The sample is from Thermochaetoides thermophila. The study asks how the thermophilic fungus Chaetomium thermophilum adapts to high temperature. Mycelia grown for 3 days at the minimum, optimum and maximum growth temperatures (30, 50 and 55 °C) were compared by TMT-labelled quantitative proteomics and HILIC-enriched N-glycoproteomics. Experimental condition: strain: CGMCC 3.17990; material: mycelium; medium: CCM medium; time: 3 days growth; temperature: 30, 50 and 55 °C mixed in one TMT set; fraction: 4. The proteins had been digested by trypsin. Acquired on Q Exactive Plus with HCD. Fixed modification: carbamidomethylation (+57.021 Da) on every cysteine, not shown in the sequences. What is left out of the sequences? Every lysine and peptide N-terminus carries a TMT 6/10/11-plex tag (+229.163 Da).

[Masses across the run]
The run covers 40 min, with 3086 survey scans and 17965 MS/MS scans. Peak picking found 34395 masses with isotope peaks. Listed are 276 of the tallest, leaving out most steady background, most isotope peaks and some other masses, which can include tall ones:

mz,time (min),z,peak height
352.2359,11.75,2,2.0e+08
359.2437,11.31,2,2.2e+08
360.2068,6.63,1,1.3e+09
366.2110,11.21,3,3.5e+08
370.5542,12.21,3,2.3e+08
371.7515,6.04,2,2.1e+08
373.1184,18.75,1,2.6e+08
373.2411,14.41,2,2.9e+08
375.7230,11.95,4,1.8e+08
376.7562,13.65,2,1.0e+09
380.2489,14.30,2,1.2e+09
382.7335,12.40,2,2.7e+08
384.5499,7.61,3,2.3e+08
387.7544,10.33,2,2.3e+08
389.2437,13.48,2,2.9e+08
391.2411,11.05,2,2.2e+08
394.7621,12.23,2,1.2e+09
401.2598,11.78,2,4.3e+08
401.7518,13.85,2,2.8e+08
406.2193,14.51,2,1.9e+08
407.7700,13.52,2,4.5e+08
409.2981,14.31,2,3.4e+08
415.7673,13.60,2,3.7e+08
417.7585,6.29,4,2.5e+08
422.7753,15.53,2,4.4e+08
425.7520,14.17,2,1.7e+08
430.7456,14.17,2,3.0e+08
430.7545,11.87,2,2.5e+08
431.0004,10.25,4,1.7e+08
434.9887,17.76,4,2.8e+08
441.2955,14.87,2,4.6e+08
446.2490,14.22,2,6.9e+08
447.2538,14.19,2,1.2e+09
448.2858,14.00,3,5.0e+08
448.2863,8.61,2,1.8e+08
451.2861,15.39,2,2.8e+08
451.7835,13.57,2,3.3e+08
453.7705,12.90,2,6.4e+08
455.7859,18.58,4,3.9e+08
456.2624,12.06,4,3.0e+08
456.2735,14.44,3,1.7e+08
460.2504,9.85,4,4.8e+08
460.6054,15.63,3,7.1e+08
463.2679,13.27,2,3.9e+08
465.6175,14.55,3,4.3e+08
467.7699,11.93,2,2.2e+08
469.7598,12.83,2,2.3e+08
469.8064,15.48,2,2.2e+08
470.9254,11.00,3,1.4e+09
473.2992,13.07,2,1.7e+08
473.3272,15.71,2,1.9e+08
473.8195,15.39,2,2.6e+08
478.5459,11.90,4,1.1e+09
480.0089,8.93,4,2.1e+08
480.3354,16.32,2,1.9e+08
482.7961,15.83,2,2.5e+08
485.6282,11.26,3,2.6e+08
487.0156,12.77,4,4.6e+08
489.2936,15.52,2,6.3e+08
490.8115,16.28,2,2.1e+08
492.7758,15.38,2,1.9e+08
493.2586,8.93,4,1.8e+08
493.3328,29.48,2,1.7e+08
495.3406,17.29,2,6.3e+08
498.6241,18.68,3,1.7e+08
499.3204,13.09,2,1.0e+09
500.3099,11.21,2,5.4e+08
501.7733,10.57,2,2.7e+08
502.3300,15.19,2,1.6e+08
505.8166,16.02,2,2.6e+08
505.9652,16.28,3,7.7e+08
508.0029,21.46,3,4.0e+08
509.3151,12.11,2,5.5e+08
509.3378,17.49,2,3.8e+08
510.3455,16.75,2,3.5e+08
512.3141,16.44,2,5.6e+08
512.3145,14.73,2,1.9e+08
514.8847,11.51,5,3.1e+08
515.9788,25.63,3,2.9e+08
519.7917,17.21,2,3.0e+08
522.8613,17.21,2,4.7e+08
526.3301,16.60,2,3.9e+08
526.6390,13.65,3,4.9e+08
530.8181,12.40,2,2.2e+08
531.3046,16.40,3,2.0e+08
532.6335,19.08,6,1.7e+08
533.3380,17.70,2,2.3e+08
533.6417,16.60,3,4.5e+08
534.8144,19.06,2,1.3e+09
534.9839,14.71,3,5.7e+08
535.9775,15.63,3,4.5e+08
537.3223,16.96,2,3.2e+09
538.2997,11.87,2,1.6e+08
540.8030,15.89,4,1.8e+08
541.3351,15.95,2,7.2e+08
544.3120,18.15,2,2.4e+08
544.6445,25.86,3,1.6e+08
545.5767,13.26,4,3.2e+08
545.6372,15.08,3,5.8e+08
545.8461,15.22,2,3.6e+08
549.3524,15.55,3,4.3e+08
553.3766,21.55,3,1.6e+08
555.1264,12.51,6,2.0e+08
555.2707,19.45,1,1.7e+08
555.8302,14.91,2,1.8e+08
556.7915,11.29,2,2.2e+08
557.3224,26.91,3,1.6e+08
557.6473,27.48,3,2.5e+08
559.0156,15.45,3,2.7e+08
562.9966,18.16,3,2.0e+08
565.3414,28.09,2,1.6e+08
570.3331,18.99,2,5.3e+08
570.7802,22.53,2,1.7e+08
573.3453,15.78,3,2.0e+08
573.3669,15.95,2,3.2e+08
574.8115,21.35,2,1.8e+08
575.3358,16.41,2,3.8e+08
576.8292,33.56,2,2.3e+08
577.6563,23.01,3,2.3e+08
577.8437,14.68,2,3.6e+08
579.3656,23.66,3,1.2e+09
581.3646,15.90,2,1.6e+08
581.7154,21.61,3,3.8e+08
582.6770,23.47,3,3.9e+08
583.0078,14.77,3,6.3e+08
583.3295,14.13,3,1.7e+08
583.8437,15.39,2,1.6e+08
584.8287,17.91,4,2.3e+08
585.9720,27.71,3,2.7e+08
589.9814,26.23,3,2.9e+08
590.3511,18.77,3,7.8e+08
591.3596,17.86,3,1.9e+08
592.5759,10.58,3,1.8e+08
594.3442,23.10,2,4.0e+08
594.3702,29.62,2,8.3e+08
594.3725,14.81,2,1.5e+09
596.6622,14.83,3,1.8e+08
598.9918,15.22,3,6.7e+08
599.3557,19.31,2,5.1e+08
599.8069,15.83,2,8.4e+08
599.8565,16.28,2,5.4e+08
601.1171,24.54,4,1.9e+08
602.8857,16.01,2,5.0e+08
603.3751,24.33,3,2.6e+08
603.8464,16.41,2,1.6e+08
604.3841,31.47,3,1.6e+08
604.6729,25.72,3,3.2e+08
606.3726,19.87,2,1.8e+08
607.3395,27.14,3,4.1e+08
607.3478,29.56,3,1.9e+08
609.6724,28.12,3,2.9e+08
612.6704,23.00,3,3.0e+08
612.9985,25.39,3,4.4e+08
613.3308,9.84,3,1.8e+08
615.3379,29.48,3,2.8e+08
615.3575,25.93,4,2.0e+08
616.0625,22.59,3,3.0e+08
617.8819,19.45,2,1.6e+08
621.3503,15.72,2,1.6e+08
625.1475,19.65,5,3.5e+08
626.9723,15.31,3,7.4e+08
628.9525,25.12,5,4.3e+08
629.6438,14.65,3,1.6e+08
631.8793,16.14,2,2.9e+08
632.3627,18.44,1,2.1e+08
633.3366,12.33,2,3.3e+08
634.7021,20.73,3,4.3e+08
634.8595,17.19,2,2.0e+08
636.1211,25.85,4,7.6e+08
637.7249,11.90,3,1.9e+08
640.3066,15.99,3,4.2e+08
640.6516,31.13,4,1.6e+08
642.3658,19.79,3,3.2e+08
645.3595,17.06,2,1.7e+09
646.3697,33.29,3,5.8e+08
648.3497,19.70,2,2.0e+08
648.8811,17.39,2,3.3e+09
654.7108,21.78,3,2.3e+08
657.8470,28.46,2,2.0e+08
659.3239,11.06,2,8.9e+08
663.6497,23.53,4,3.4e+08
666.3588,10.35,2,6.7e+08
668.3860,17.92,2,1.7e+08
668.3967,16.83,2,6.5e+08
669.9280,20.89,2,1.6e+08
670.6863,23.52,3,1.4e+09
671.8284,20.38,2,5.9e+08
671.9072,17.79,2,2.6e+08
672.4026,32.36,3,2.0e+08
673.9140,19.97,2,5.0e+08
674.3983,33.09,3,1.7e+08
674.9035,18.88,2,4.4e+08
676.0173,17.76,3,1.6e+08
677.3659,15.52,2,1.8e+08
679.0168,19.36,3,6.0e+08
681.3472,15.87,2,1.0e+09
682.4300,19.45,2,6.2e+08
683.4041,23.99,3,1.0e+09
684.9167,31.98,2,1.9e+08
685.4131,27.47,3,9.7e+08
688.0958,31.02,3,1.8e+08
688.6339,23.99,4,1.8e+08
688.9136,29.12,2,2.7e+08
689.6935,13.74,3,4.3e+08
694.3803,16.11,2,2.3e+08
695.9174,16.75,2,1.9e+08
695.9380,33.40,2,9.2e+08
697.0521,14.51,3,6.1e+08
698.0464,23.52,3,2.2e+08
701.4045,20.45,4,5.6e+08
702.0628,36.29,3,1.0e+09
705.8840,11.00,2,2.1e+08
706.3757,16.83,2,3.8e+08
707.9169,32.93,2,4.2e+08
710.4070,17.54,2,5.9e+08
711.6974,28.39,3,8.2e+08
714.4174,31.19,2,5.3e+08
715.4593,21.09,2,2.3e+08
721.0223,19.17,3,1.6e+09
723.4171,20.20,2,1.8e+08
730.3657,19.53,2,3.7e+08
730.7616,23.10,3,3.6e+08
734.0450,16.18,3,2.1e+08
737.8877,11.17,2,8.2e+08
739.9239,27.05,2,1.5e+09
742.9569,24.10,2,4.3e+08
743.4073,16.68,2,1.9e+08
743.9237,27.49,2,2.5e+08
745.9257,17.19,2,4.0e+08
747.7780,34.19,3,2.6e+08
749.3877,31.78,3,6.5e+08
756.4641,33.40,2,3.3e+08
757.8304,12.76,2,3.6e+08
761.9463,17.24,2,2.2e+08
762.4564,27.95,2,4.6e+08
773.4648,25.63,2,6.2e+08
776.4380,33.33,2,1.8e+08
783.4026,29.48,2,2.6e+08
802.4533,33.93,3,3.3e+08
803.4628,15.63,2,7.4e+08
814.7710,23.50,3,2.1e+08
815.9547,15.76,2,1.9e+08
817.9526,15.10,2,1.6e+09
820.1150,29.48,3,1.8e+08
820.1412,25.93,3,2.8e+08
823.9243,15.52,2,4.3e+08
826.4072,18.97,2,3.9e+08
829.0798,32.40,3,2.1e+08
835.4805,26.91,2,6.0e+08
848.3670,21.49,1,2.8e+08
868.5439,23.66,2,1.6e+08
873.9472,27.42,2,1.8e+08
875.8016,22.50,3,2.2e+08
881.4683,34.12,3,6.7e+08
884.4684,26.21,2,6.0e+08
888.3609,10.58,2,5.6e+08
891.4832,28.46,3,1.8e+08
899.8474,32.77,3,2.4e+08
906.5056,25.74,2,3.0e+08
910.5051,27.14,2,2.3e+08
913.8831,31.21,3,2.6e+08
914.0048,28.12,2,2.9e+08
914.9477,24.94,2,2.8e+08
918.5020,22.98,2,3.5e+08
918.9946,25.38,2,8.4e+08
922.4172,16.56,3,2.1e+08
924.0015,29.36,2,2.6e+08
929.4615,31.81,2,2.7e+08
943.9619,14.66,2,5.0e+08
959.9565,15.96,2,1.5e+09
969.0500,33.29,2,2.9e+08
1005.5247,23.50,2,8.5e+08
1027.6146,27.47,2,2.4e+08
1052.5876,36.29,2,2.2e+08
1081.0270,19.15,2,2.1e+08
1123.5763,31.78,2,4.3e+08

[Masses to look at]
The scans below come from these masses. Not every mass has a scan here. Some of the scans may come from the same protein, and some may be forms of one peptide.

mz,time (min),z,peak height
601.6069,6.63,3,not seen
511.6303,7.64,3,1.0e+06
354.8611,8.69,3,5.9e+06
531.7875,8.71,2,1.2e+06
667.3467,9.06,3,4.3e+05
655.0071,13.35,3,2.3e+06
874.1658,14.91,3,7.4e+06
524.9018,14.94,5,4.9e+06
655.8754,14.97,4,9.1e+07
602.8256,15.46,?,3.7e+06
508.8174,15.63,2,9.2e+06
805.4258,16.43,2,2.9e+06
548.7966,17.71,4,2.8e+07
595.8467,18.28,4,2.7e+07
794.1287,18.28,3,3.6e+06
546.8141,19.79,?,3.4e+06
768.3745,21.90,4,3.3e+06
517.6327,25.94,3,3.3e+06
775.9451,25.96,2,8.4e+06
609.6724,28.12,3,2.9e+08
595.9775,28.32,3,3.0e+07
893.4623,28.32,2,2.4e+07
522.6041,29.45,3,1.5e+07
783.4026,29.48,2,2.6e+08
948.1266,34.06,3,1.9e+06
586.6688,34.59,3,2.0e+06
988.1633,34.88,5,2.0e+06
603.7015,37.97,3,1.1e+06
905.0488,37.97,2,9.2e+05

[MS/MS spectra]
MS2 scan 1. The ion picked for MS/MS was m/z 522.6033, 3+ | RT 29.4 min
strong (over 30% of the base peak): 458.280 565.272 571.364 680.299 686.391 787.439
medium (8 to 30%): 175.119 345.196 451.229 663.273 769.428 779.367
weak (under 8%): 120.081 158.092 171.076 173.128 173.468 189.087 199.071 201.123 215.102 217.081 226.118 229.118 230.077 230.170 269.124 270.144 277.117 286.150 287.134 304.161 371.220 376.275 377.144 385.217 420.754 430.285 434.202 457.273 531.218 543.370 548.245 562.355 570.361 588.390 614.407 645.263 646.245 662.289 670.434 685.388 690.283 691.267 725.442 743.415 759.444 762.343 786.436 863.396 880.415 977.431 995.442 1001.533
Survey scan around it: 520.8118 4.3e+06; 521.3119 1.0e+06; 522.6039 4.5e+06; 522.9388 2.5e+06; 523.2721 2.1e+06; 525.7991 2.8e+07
Possible identities:
1) DLLDTVDNFER (almost certain)
Assignments:
y_5	680.299
b_4	686.391
b_2	458.280
b_3	571.364
y_4	565.272
b_5	787.439
b_5-H2O	769.428
y_6	779.367
b_1	345.196
y_1	175.119
y_3	451.229
y_5-NH3	663.273
y_7	880.415
a_2	430.285
int(TV-CO)	173.128
y_4-NH3	548.245
int(DT-H2O)	199.071
y_8	995.442
y_2	304.161
int(DN)	230.077
a_5	759.444
a_3	543.370
y_5-H2O	662.289
imm F	120.081
y_3-NH3	434.202
y_2-NH3	287.134
cleaved tag	230.170
int(DT-CO)	189.087
b_7	1001.533
y_8-H2O	977.431
y_6-NH3	762.343
int(LD)	229.118
int(VD)	215.102
int(DT)	217.081
int(TV)	201.123
int(DNF)	377.144
y_2-H2O	286.150
int(FE)	277.117
y_3++	226.118
y_1-NH3	158.092

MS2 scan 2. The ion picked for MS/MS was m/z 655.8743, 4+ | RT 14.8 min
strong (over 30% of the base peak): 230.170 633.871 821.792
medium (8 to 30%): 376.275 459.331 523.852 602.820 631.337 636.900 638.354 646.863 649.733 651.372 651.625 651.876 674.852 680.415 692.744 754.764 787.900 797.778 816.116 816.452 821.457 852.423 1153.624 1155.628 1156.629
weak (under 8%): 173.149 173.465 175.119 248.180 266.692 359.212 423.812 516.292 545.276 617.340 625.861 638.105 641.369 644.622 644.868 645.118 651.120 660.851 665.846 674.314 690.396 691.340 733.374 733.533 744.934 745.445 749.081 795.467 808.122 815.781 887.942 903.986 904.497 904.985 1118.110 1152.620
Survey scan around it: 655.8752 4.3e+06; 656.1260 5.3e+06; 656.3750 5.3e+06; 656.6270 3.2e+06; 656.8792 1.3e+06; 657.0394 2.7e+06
Possible identities:
1) EGEEKTESPEEALKK (almost certain)
Assignments:
cleaved tag	230.170
b_7++	631.337
precursor-NH3++++	651.625
y_14+++	754.764
precursor-NH3++++ 13C	651.876
y_7++	636.900
y_4++	459.331
b_8++	674.852
y_8++	680.415
b_11++	852.423
precursor-H2O++++	651.372
y_1	376.275
b_10++	787.900
y_5++	523.852
y_12+++	692.744
y_11+++	649.733
b_14+++	749.081
b_3	545.276
y_10++	795.467
b_4	674.314
b_12++	887.942
b_5++	516.292
b_1	359.212
y_3++	423.812
y_9++	744.934
y_2	733.533
b_8-H2O++	665.846

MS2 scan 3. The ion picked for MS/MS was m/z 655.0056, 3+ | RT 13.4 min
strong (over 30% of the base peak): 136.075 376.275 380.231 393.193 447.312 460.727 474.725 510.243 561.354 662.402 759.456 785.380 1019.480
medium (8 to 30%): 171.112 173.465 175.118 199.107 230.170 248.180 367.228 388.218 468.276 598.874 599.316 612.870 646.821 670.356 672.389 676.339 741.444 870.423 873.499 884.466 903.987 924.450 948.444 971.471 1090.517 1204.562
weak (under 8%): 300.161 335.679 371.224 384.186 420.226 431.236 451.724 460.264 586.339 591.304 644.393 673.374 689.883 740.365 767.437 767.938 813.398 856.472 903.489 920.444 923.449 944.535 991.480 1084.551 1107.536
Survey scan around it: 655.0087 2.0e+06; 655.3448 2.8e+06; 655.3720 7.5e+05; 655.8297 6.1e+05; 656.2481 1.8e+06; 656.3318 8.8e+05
Possible identities:
1) HTMADYAANPTNAK (almost certain)
Assignments:
y_5	759.456
b_5	785.380
b_5++	393.193
y_3	561.354
b_6++	474.725
imm Y	136.075
y_4	662.402
b_7++	510.243
b_7	1019.480
y_1	376.275
y_2	447.312
y_5++	380.231
b_6	948.444
b_8	1090.517
cleaved tag	230.170
b_9	1204.562
y_6	873.499
y_5-H2O	741.444
b_3	599.316
b_1	367.228
b_2	468.276
b_4	670.356
int(PT)	199.107
int(PT-CO)	171.112
a_6	920.444
b_4++	335.679
y_7	944.535
y_6-NH3	856.472
y_4-H2O	644.393
b_5-H2O++	384.186
b_3++	300.161
a_7	991.480
y_5-H2O++	371.224

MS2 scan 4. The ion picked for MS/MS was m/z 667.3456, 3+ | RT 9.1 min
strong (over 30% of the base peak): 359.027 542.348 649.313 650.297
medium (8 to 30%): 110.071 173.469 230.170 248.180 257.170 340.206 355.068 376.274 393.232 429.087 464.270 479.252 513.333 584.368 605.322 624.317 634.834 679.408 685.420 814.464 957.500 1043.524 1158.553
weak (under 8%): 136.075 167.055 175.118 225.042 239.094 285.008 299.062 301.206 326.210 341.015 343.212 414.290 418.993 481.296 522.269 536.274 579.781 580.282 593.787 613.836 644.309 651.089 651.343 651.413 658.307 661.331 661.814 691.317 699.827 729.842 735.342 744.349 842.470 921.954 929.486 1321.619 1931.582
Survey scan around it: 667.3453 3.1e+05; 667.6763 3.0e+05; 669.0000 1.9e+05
Possible identities:
1) AIQHYN(deam)NDETAHK (almost certain)
Assignments:
b_3	542.348
y_2	513.333
y_1	376.274
cleaved tag	230.170
imm H	110.071
b_4	679.408
y_3	584.368
b_4++	340.206
y_8	1158.553
y_4	685.420
b_6++	479.252
b_6	957.500
y_7	1043.524
y_5	814.464
y_2++	257.170
y_7++	522.269
imm Y	136.075
b_9++	658.307
b_2	414.290
b_5	842.470
b_8++	593.787
y_6	929.486
a_4	651.413
b_11++	744.349
b_7++	536.274
b_10-H2O++	699.827
b_1	301.206
b_11-H2O++	735.342
y_8++ 13C	580.282
y_8++	579.781
y_9	1321.619
y_4++	343.212
y_10++	729.842

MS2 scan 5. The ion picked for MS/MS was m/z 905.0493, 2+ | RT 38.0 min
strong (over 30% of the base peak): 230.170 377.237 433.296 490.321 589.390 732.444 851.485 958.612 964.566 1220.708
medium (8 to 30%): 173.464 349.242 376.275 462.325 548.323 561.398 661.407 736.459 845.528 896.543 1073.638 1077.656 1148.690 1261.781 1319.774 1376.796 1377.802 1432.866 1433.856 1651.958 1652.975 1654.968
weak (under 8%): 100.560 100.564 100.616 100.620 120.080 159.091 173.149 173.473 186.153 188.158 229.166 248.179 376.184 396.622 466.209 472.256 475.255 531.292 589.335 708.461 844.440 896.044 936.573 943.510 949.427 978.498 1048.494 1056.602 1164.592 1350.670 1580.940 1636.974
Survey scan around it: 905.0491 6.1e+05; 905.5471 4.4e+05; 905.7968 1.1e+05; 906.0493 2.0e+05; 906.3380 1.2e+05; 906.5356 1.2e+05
Possible identities:
1) FLVFDLLALDGK (almost certain)
Assignments:
y_2	433.296
b_5	851.485
cleaved tag	230.170
b_2	490.321
b_3	589.390
b_1	377.237
y_9	1220.708
b_6	964.566
y_5	732.444
y_7	958.612
b_7	1077.656
y_6	845.528
y_3	548.323
y_8	1073.638
b_8	1148.690
b_10	1376.796
b_10 13C	1377.802
y_4	661.407
y_10	1319.774
a_1	349.242
b_4	736.459
precursor-NH3++	896.543
y_1	376.275
a_2	462.325
y_11	1432.866
a_3	561.398
b_9	1261.781
precursor-H2O++	896.044
a_6	936.573
a_4	708.461
int(FDL)	376.184
y_3-NH3	531.292
imm F	120.080
int(LVFD)	475.255

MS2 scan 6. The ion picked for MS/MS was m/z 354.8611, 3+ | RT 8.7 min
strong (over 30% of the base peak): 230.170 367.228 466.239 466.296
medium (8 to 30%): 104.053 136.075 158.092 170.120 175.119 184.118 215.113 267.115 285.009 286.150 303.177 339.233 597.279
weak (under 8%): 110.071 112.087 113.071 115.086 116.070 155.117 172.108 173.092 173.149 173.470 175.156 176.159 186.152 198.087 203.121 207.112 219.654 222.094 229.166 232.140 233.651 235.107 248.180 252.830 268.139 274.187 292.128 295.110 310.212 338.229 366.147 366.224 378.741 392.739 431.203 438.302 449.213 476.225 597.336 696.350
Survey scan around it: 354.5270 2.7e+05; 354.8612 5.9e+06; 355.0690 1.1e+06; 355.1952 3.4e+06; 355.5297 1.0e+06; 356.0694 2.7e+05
Possible identities:
1) HVMYAGR (almost certain)
Assignments:
b_1	367.228
y_4	466.239
cleaved tag	230.170
b_2	466.296
y_3	303.177
a_1	339.233
imm Y	136.075
y_5	597.279
y_1	175.119
y_1-NH3	158.092
imm M	104.053
y_2-NH3	215.113
b_1++	184.118
y_3-NH3	286.150
int(MY-CO)	267.115
y_2	232.140
int(YA-CO)	207.112
a_2	438.302
b_3	597.336
int(YA)	235.107
y_4-NH3	449.213
int(MY)	295.110
imm H	110.071
imm R-NH3	112.087
y_6	696.350
int(YAG)	292.128
b_2++	233.651
int(MYA)	366.147

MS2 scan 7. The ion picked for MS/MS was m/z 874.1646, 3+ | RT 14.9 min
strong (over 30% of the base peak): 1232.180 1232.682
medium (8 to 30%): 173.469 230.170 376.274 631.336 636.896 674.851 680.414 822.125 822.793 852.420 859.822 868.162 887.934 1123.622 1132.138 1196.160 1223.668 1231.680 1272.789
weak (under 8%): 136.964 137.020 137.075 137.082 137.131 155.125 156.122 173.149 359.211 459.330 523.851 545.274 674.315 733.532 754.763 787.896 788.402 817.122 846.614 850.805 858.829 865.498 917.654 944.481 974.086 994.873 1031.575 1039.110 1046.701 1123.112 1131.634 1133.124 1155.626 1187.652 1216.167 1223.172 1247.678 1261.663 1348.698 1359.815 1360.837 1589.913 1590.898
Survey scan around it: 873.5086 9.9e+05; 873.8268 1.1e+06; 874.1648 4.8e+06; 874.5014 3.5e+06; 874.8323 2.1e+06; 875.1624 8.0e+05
The same neutral mass as scan 2, at another charge and at about the same time. Recurring here: scan 2's b_12++, y_1, y_2, y_4++, y_5++, y_7++, y_8++ and y_14+++.
Possible identities:
1) EGEEKTESPEEALKK (almost certain)
Assignments:
precursor-H2O+++	868.162
cleaved tag	230.170
b_7++	631.336
b_8++	674.851
y_1	376.274
y_14++ 13C	1132.138
b_11++	852.420
y_7	1272.789
b_14++ 13C	1123.622
y_8++	680.414
b_12++	887.934
y_7++	636.896
b_1	359.211
y_2	733.532
y_8	1359.815
b_13++	944.481
y_14++	1131.634
y_14+++	754.763
y_11++	974.086
y_4	917.654
b_7	1261.663
b_14++	1123.112
y_5++	523.851
b_3	545.274
b_4	674.315
b_10++ 13C	788.402
y_4++	459.330
y_3	846.614
b_8	1348.698
b_10++	787.896
y_5	1046.701
y_10	1589.913
b_5	1031.575

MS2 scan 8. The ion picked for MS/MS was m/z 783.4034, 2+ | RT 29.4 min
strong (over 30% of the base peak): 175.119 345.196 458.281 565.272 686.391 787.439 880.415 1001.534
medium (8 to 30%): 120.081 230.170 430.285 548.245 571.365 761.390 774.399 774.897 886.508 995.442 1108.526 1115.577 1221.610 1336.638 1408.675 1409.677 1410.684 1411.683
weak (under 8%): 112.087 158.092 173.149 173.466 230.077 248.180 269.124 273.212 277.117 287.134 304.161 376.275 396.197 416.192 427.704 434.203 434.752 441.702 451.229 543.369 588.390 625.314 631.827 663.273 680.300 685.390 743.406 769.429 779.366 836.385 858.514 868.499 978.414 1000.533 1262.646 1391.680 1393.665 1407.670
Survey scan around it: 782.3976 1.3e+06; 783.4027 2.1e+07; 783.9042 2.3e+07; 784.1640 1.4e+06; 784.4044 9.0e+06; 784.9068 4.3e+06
Same neutral mass as scan 1, in a different charge state and at about the same time. Shared peaks include that scan's y_1, y_2, y_3, y_4, y_5, y_6, y_7 and y_8.
Possible identities:
1) DLLDTVDNFER (almost certain)
Assignments:
y_4	565.272
b_4	686.391
y_7	880.415
b_7	1001.534
b_1	345.196
y_1	175.119
b_5	787.439
b_2	458.281
y_10	1221.610
b_3	571.365
cleaved tag	230.170
precursor-NH3++	774.897
y_8	995.442
y_9	1108.526
precursor-H2O++	774.399
b_8	1115.577
b_6	886.508
imm F	120.081
a_2	430.285
y_4-NH3	548.245
y_5	680.300
b_10	1391.680
b_5-H2O	769.429
y_2-NH3	287.134
y_6	779.366
y_3-NH3	434.203
y_3	451.229
b_9	1262.646
b_6-H2O	868.499
a_3	543.369
y_2	304.161
y_1-NH3	158.092
y_5-NH3	663.273
a_6	858.514
int(DN)	230.077
y_8-NH3	978.414
int(FE)	277.117
imm R-NH3	112.087

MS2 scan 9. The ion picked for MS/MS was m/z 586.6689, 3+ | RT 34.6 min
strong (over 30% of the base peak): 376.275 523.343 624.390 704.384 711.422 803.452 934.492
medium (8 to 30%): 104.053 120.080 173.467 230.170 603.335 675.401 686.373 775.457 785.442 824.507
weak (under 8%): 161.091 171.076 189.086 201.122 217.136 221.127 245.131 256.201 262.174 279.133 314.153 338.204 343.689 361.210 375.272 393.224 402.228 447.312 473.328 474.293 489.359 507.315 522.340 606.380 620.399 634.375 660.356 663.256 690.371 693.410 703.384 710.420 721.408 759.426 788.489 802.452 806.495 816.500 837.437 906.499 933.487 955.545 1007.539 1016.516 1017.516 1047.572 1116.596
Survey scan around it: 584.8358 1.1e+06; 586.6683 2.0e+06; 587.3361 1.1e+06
Possible identities:
1) MIETVMLSTFK (almost certain)
Assignments:
b_5	803.452
b_6	934.492
b_4	704.384
y_4	711.422
y_2	523.343
y_1	376.275
y_3	624.390
b_4-H2O	686.373
imm M	104.053
y_5	824.507
b_3	603.335
b_5-H2O	785.442
cleaved tag	230.170
a_5	775.457
imm F	120.080
y_6	955.545
int(ML-CO)	217.136
b_2	474.293
y_4-H2O	693.410
b_8-H2O	1116.596
b_1	361.210
b_7	1047.572
y_5-H2O	806.495
int(TV)	201.122
a_6	906.499
int(ML)	245.131
int(ST-H2O)	171.076
y_3-H2O	606.380
int(ST-CO)	161.091
int(ST)	189.086
y_2++	262.174

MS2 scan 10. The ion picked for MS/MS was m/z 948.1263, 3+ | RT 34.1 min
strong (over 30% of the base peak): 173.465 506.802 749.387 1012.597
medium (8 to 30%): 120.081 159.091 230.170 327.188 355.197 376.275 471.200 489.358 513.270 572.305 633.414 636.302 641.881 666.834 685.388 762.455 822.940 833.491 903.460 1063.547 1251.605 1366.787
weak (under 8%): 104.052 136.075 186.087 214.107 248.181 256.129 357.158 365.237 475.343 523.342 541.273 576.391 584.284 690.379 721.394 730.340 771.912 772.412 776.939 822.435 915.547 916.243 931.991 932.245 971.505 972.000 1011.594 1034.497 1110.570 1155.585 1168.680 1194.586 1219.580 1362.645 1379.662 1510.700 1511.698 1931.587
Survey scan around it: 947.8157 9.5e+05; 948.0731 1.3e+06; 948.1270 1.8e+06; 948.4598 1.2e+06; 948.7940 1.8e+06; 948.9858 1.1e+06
Possible identities:
1) M(ox)AGMIPGMANLMQGMDDAEGSLK (about even)
2) MAGM(ox)IPGMANLMQGMDDAEGSLK (about even)
Same sequence; the site is what is uncertain.
Assignments (best match):
b_5	749.387
y_1	376.275
y_4	633.414
y_10	1251.605
b_4	636.302
cleaved tag	230.170
b_5-CH4SO	685.388
y_8	1063.547
int(PGMAN)	471.200
y_6	833.491
y_5	762.455
y_2	489.358
b_7	903.460
b_4-CH4SO	572.305
int(PGMANL)	584.284
y_3	576.391
b_10	1219.580
b_8	1034.497
int(PGMA)	357.158
y_9	1194.586
a_5	721.394
b_10-CH4SO	1155.585
y_11-NH3	1362.645
y_11	1379.662
y_12 13C	1511.698
imm M	104.052
y_12	1510.700

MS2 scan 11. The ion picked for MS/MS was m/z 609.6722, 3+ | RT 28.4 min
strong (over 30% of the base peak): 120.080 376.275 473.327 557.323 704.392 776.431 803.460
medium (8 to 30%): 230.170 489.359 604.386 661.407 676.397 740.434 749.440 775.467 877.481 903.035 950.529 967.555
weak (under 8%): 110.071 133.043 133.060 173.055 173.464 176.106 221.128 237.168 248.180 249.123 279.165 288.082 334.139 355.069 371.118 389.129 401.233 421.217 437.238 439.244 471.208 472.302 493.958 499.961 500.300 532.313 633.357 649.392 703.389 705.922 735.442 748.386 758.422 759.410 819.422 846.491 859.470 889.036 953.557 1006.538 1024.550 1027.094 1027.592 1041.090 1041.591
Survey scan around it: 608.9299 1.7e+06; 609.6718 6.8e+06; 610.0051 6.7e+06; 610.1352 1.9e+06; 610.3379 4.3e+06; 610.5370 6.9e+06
Possible identities: unknown

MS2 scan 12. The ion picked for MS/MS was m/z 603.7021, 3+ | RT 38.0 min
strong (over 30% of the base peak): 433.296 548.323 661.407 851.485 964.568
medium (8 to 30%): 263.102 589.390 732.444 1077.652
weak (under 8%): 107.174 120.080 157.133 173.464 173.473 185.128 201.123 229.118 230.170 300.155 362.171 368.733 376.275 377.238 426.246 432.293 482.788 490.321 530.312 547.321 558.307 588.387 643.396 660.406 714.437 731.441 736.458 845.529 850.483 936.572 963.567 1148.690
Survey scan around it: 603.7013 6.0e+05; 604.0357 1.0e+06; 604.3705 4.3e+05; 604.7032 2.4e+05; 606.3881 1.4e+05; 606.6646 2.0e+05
The same neutral mass as scan 5, at another charge and at about the same time. The peaks in common include scan 5's b_7, b_8, y_1, y_2, y_3, y_4, y_5 and y_6.
Possible identities:
1) FLVFDLLALDGK (almost certain)
Assignments:
b_5	851.485
b_6	964.568
y_3	548.323
y_2	433.296
y_4	661.407
y_5	732.444
b_3	589.390
int(FD)	263.102
b_7	1077.652
b_2	490.321
y_1	376.275
b_8	1148.690
cleaved tag	230.170
b_4	736.458
int(LA-CO)	157.133
int(LA)	185.128
imm F	120.080
y_6	845.529
a_6	936.572
y_3-H2O	530.312
b_1	377.238
y_4-H2O	643.396
int(DL-CO)	201.123
int(DL)	229.118
y_5-H2O	714.437
int(ALD)	300.155
int(VFD)	362.171

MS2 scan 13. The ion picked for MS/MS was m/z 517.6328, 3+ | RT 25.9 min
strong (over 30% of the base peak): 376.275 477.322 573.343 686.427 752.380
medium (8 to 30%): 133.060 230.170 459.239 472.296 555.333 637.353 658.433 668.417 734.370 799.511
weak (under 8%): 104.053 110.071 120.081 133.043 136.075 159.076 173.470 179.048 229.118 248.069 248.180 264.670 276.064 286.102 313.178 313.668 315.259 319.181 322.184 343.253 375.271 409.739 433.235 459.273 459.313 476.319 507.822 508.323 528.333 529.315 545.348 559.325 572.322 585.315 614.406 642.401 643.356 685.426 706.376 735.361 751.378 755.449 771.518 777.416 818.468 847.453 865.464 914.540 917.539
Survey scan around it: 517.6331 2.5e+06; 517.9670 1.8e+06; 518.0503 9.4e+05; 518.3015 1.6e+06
Possible identities:
1) IETLLN(deam)CTK (almost certain)
Assignments:
b_4	686.427
y_2	477.322
b_3	573.343
y_4	752.380
y_1	376.275
b_5	799.511
y_3	637.353
b_2	472.296
a_4	658.433
b_3-H2O	555.333
b_4-H2O	668.417
y_4-H2O	734.370
cleaved tag	230.170
b_6	914.540
int(N(deam)C-CO)	248.069
b_1	343.253
a_3	545.348
y_5	865.464
int(N(deam)C)	276.064
imm C(cam)	133.043
int(LN(deam))	229.118
a_5	771.518
a_1	315.259
y_3++	319.181
y_5++	433.235
y_2-H2O	459.313
y_5-H2O	847.453

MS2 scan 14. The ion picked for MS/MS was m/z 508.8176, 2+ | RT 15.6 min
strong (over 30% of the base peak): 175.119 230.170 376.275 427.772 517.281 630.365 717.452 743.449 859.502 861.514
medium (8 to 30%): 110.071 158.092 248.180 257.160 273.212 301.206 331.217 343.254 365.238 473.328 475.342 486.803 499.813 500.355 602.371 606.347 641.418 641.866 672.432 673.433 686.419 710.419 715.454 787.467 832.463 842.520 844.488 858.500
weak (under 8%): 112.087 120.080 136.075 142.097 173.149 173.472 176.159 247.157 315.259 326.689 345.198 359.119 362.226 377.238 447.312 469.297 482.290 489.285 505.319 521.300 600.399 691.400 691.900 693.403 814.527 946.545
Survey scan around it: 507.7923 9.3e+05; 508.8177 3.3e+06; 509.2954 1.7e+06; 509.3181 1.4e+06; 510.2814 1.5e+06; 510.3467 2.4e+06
Possible identities:
1) TGELIVR (highly likely)
Assignments:
b_4	630.365
y_1	175.119
b_5	743.449
cleaved tag	230.170
b_3	517.281
b_6	842.520
y_4	500.355
y_2-NH3	257.160
y_6	686.419
a_5	715.454
precursor-H2O++	499.813
y_1-NH3	158.092
b_1	331.217
a_4	602.371
imm R-NH3	112.087
a_6	814.527
a_3	489.285

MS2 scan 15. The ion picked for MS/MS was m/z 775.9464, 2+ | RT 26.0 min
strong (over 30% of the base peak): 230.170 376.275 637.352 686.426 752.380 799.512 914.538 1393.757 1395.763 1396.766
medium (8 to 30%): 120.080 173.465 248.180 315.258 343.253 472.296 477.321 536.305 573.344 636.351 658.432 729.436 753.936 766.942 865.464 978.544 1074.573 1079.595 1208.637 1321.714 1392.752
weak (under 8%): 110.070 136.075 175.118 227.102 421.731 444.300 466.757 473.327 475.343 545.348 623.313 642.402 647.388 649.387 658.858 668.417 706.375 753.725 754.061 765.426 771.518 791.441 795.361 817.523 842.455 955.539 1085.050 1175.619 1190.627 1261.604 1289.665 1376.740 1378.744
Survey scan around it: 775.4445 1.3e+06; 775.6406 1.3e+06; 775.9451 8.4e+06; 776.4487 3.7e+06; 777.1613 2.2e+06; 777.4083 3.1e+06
The same neutral mass as scan 13, at another charge and at about the same time. Shared peaks include that scan's b_4, b_5, b_6, y_1, y_2, y_3, y_4 and y_5.
Possible identities:
1) IETLLN(deam)CTK (almost certain)
Assignments:
y_3	637.352
b_6	914.538
y_4	752.380
cleaved tag	230.170
b_5	799.512
b_4	686.426
y_1	376.275
b_2	472.296
b_1	343.253
y_5	865.464
b_3	573.344
a_1	315.258
y_7	1079.595
y_8	1208.637
precursor-H2O++	766.942
y_2	477.321
y_6	978.544
b_7	1074.573
a_4	658.432
y_8-H2O	1190.627
b_4-H2O	668.417
a_2	444.300
a_3	545.348
a_5	771.518
b_8	1175.619

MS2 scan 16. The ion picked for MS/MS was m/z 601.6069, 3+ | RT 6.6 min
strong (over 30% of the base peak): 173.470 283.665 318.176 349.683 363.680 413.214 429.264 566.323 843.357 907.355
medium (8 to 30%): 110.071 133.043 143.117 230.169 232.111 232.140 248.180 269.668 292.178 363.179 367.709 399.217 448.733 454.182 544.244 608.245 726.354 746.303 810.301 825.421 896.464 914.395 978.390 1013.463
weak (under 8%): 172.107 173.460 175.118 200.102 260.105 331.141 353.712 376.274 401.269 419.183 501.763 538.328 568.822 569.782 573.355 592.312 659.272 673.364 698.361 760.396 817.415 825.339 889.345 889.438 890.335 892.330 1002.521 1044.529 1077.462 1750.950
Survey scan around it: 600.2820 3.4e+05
Possible identities:
1) AGAHCVAPSDM(ox)NDGR (almost certain)
Assignments:
b_5++	363.680
y_8-CH4SO	843.357
y_8	907.355
b_4	566.323
b_4++	283.665
b_3	429.264
b_6++	413.214
y_9-CH4SO	914.395
y_9	978.390
imm C(cam)	133.043
y_2	232.140
imm H	110.071
b_7++	448.733
cleaved tag	230.169
y_8++	454.182
b_7	896.464
y_7-CH4SO	746.303
y_7	810.301
y_5-CH4SO	544.244
b_5	726.354
int(CV-CO)	232.111
y_10-CH4SO	1013.463
y_5	608.245
b_6	825.421
int(CV)	260.105
a_4	538.328
y_1	175.118
y_10	1077.462
a_5	698.361
a_3	401.269
y_8-H2O	889.345
y_6-CH4SO	659.272
y_8-NH3	890.335
int(CVA)	331.141

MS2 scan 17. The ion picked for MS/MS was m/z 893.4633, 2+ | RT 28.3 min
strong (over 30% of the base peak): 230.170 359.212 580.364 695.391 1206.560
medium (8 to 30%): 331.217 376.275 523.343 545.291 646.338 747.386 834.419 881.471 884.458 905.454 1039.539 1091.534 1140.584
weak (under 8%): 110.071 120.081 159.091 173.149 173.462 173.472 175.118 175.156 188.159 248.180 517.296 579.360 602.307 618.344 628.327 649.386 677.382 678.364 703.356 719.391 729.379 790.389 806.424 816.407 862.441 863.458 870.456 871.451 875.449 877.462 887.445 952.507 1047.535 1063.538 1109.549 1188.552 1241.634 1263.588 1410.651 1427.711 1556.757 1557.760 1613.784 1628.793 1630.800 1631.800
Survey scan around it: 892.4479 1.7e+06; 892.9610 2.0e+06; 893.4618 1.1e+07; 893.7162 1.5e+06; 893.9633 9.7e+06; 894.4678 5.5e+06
Possible identities:
1) EWTTSAWN(deam)GFK (almost certain)
Assignments:
y_3	580.364
y_4	695.391
cleaved tag	230.170
b_8	1206.560
b_1	359.212
b_6	905.454
y_1	376.275
b_5	834.419
y_5	881.471
b_2	545.291
b_3	646.338
b_4	747.386
a_1	331.217
b_7	1091.534
precursor-H2O++	884.458
y_7	1039.539
y_8	1140.584
y_2	523.343
y_6	952.507
y_9	1241.634
b_5-H2O	816.407
b_6-H2O	887.445
a_2	517.296
y_10	1427.711
a_7	1063.538
a_6	877.462
a_5	806.424
a_3	618.344
a_4	719.391
y_4-NH3	678.364
b_4-H2O	729.379
imm W	159.091
b_9	1263.588
b_10	1410.651
y_4-H2O	677.382
b_3-H2O	628.327
b_8-H2O	1188.552
imm F	120.081

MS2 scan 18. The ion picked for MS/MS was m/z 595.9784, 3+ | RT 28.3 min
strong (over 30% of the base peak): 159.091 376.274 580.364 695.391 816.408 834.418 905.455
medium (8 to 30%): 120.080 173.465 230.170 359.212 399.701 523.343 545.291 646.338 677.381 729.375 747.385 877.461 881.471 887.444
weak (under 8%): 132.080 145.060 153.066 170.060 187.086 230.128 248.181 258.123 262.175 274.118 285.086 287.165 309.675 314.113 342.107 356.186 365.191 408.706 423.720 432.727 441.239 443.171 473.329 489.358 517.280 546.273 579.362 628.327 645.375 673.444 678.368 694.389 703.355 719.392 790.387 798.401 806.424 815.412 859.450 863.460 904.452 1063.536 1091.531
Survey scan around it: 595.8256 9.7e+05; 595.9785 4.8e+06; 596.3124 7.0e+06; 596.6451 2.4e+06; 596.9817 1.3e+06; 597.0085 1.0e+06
The same neutral mass as scan 17, in a different charge state and at about the same time. Shared peaks include that scan's b_5, b_6, b_7, y_1, y_2, y_3, y_4 and y_5.
Possible identities:
1) EWTTSAWN(deam)GFK (almost certain)
Assignments:
y_4	695.391
imm W	159.091
b_6	905.455
y_1	376.274
b_5	834.418
y_3	580.364
b_5-H2O	816.408
y_2	523.343
b_6-H2O	887.444
y_5	881.471
b_3	646.338
imm F	120.080
b_4	747.385
a_6	877.461
b_2	545.291
cleaved tag	230.170
b_4-H2O	729.375
b_1	359.212
y_4-H2O	677.381
y_4-NH3	678.368
a_5	806.424
b_3-H2O	628.327
y_2++	262.175
int(AW)	258.123
y_5++	441.239
int(AW-CO)	230.128
a_4	719.392
a_7	1063.536
b_7	1091.531
y_5-NH3++	432.727

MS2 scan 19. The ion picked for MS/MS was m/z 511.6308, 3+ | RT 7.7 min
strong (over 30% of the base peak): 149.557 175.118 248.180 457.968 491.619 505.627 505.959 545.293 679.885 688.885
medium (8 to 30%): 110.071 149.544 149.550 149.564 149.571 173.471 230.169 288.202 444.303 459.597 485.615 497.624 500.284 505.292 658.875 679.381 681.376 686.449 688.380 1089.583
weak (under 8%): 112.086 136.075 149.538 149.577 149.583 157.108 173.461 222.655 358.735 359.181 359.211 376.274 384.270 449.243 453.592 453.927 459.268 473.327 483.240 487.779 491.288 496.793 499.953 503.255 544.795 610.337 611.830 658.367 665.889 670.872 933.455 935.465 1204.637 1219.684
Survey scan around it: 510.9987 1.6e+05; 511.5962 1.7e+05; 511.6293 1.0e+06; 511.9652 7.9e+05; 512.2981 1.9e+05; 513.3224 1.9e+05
Possible identities:
1) EKEEDLRR (almost certain)
Assignments:
precursor-NH3+++	505.959
precursor-H2O+++	505.627
b_5++	545.293
y_1	175.118
b_7++	679.885
cleaved tag	230.169
y_3	444.303
b_5	1089.583
y_1-H2O	157.108
y_3++	222.655
imm R-NH3	112.086
b_4++	487.779
b_2++	358.735
b_1	359.211

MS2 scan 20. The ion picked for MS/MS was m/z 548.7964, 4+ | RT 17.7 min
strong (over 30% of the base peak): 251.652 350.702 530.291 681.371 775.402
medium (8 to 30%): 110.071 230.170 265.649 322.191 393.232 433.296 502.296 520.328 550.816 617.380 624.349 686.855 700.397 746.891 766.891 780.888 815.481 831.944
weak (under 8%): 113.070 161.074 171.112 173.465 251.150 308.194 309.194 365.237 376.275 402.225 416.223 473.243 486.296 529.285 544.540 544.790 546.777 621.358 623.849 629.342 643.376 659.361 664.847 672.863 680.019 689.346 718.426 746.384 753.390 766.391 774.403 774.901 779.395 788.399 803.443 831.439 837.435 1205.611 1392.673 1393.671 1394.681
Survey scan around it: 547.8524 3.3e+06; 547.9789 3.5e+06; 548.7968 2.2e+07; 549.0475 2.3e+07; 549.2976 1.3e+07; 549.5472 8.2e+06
Possible identities:
1) YHLGMNFERPTPSGK (almost certain)
Assignments:
b_2	530.291
y_12++	775.402
y_10++	681.371
b_4++	350.702
y_11++	746.891
b_1	393.232
y_9++	624.349
b_2++	265.649
y_4	617.380
y_6	815.481
y_3	520.328
a_2	502.296
y_8++	550.816
y_13++	831.944
b_4	700.397
y_2	433.296
y_12-NH3++	766.891
cleaved tag	230.170
imm H	110.071
b_3++	322.191
y_7++	486.296
y_4++	309.194
b_6++	473.243
y_12-H2O++	766.391
a_1	365.237
b_3	643.376
y_10-NH3++	672.863
y_1	376.275
b_11++	788.399
precursor-NH3++++	544.540
precursor-NH3++++ 13C	544.790
b_5	831.439
b_5++	416.223
int(HL)	251.150
b_9++	689.346
int(LG)	171.112
y_5	718.426
b_11-H2O++	779.395
b_7++	546.777
a_5	803.443

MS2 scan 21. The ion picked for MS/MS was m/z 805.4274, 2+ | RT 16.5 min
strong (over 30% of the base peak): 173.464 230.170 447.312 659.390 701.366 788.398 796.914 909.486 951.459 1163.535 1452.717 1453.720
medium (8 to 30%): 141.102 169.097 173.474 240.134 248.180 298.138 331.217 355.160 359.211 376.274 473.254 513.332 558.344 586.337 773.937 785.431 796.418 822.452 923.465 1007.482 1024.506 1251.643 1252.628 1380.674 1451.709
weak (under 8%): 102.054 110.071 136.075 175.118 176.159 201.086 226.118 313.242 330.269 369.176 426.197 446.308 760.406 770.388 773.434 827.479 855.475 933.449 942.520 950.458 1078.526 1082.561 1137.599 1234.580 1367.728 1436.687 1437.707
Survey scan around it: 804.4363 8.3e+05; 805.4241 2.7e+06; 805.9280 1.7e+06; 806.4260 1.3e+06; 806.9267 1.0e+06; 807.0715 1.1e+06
Possible identities:
1) ENLDSYPN(deam)AK (almost certain)
Assignments:
y_2	447.312
cleaved tag	230.170
b_4	701.366
y_4	659.390
b_8	1163.535
y_6	909.486
b_6	951.459
precursor-NH3++	796.914
b_5	788.398
y_1	376.274
b_2	473.254
a_6	923.465
b_1	359.211
y_5	822.452
precursor-H2O++	796.418
y_9	1251.643
y_7	1024.506
a_3	558.344
a_1	331.217
b_3	586.337
y_7-NH3	1007.482
b_6-H2O	933.449
b_9	1234.580
a_5	760.406
y_8	1137.599
imm E	102.054
imm Y	136.075
b_5-H2O	770.388

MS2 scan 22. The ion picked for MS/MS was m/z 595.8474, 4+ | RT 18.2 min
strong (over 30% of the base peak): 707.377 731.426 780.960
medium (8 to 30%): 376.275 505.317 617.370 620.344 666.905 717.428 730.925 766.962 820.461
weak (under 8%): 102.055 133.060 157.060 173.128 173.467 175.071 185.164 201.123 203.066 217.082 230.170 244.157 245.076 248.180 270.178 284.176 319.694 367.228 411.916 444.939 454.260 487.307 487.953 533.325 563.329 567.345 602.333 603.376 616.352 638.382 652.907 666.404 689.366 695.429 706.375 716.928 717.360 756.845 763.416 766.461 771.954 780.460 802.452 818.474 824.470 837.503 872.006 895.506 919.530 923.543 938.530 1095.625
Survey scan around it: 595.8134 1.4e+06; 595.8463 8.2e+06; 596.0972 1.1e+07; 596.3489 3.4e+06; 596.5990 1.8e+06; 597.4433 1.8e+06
Possible identities:
1) LEVPQPFKYSIDEK (highly likely)
Assignments:
b_9++	780.960
y_2	505.317
y_3	620.344
y_1	376.275
y_5	820.461
cleaved tag	230.170
b_10++	824.470
y_2-H2O	487.307
y_5-H2O	802.452
y_2-H2O++	244.157
b_12++	938.530
b_11-H2O++	872.006
imm E	102.055
b_9-H2O++	771.954
y_3-H2O	602.333

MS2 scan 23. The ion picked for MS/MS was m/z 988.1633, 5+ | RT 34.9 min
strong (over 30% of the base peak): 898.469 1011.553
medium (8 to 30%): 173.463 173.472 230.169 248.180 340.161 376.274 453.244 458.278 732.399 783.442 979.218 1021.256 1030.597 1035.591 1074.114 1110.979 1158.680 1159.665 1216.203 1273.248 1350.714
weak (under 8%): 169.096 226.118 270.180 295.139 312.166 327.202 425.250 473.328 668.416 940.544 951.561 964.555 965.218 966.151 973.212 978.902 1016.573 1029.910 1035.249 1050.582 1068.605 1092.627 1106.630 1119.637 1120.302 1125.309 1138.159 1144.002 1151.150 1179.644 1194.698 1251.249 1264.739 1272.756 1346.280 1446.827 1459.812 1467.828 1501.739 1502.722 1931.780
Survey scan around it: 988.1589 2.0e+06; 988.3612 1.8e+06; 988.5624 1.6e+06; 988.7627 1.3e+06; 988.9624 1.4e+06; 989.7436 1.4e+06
Possible identities: unassigned

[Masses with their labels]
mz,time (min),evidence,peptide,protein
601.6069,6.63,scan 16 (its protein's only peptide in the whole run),AGAHCVAPSDM(ox)NDGR,Delta-aminolevulinic acid dehydratase (G0SDI8) (rests on one peptide)
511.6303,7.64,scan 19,EKEEDLRR,mRNA-capping enzyme subunit alpha (G0S4P1)
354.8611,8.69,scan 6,HVMYAGR,"2-oxoglutarate dehydrogenase, mitochondrial (G0RZ09)"
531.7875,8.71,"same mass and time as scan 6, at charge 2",HVMYAGR,"2-oxoglutarate dehydrogenase, mitochondrial (G0RZ09)"
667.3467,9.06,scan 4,AIQHYN(deam)NDETAHK,"2-oxoglutarate dehydrogenase, mitochondrial (G0RZ09)"
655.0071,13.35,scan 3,HTMADYAANPTNAK,mRNA-capping enzyme subunit alpha (G0S4P1)
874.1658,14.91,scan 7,EGEEKTESPEEALKK,GrpE protein homolog (G0S257)
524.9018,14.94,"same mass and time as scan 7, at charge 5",EGEEKTESPEEALKK,GrpE protein homolog (G0S257)
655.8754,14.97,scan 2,EGEEKTESPEEALKK,GrpE protein homolog (G0S257)
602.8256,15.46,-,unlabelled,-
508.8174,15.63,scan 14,TGELIVR,mRNA-capping enzyme subunit alpha (G0S4P1)
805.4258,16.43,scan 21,ENLDSYPN(deam)AK,"2-oxoglutarate dehydrogenase, mitochondrial (G0RZ09)"
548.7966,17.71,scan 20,YHLGMNFERPTPSGK,"2-oxoglutarate dehydrogenase, mitochondrial (G0RZ09)"
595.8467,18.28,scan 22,LEVPQPFKYSIDEK,"2-oxoglutarate dehydrogenase, mitochondrial (G0RZ09)"
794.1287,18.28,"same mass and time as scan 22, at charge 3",LEVPQPFKYSIDEK,"2-oxoglutarate dehydrogenase, mitochondrial (G0RZ09)"
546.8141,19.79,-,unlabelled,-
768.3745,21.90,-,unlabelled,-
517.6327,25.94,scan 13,IETLLN(deam)CTK,"2-oxoglutarate dehydrogenase, mitochondrial (G0RZ09)"
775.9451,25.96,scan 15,IETLLN(deam)CTK,"2-oxoglutarate dehydrogenase, mitochondrial (G0RZ09)"
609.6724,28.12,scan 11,unlabelled,-
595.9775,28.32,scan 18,EWTTSAWN(deam)GFK,"2-oxoglutarate dehydrogenase, mitochondrial (G0RZ09)"
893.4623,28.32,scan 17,EWTTSAWN(deam)GFK,"2-oxoglutarate dehydrogenase, mitochondrial (G0RZ09)"
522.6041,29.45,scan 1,DLLDTVDNFER,GrpE protein homolog (G0S257)
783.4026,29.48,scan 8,DLLDTVDNFER,GrpE protein homolog (G0S257)
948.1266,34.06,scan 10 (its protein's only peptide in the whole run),M(ox)AGMIPGMANLMQGMDDAEGSLK (site uncertain),Signal recognition particle 54 kDa protein (G0SD15) (rests on one peptide)
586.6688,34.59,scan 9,MIETVMLSTFK,GrpE protein homolog (G0S257)
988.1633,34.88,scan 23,unlabelled,-
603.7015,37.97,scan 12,FLVFDLLALDGK,mRNA-capping enzyme subunit alpha (G0S4P1)
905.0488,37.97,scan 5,FLVFDLLALDGK,mRNA-capping enzyme subunit alpha (G0S4P1)

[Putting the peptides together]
- Scans 1, 2, 7, 8 and 9: 3 peptides of GrpE protein homolog (CTHT_0016060, G0S257, Chaetomium thermophilum). These scans cover residues 87-101, 149-159 and 191-201 of its 262 residues.
- Scans 3, 5, 12, 14 and 19: 4 peptides of mRNA-capping enzyme subunit alpha (CTHT_0023020, G0S4P1, Chaetomium thermophilum). These scans cover residues 122-128, 157-170, 578-585 and 783-794 of its 1043 residues.
- Scans 4, 6, 13, 15, 17, 18, 20, 21 and 22: 7 peptides of 2-oxoglutarate dehydrogenase, mitochondrial (CTHT_0001270, G0RZ09, Chaetomium thermophilum). These scans cover residues 252-265, 363-377, 403-415, 596-606, 955-964, 986-994 and 1000-1006 of its 1042 residues.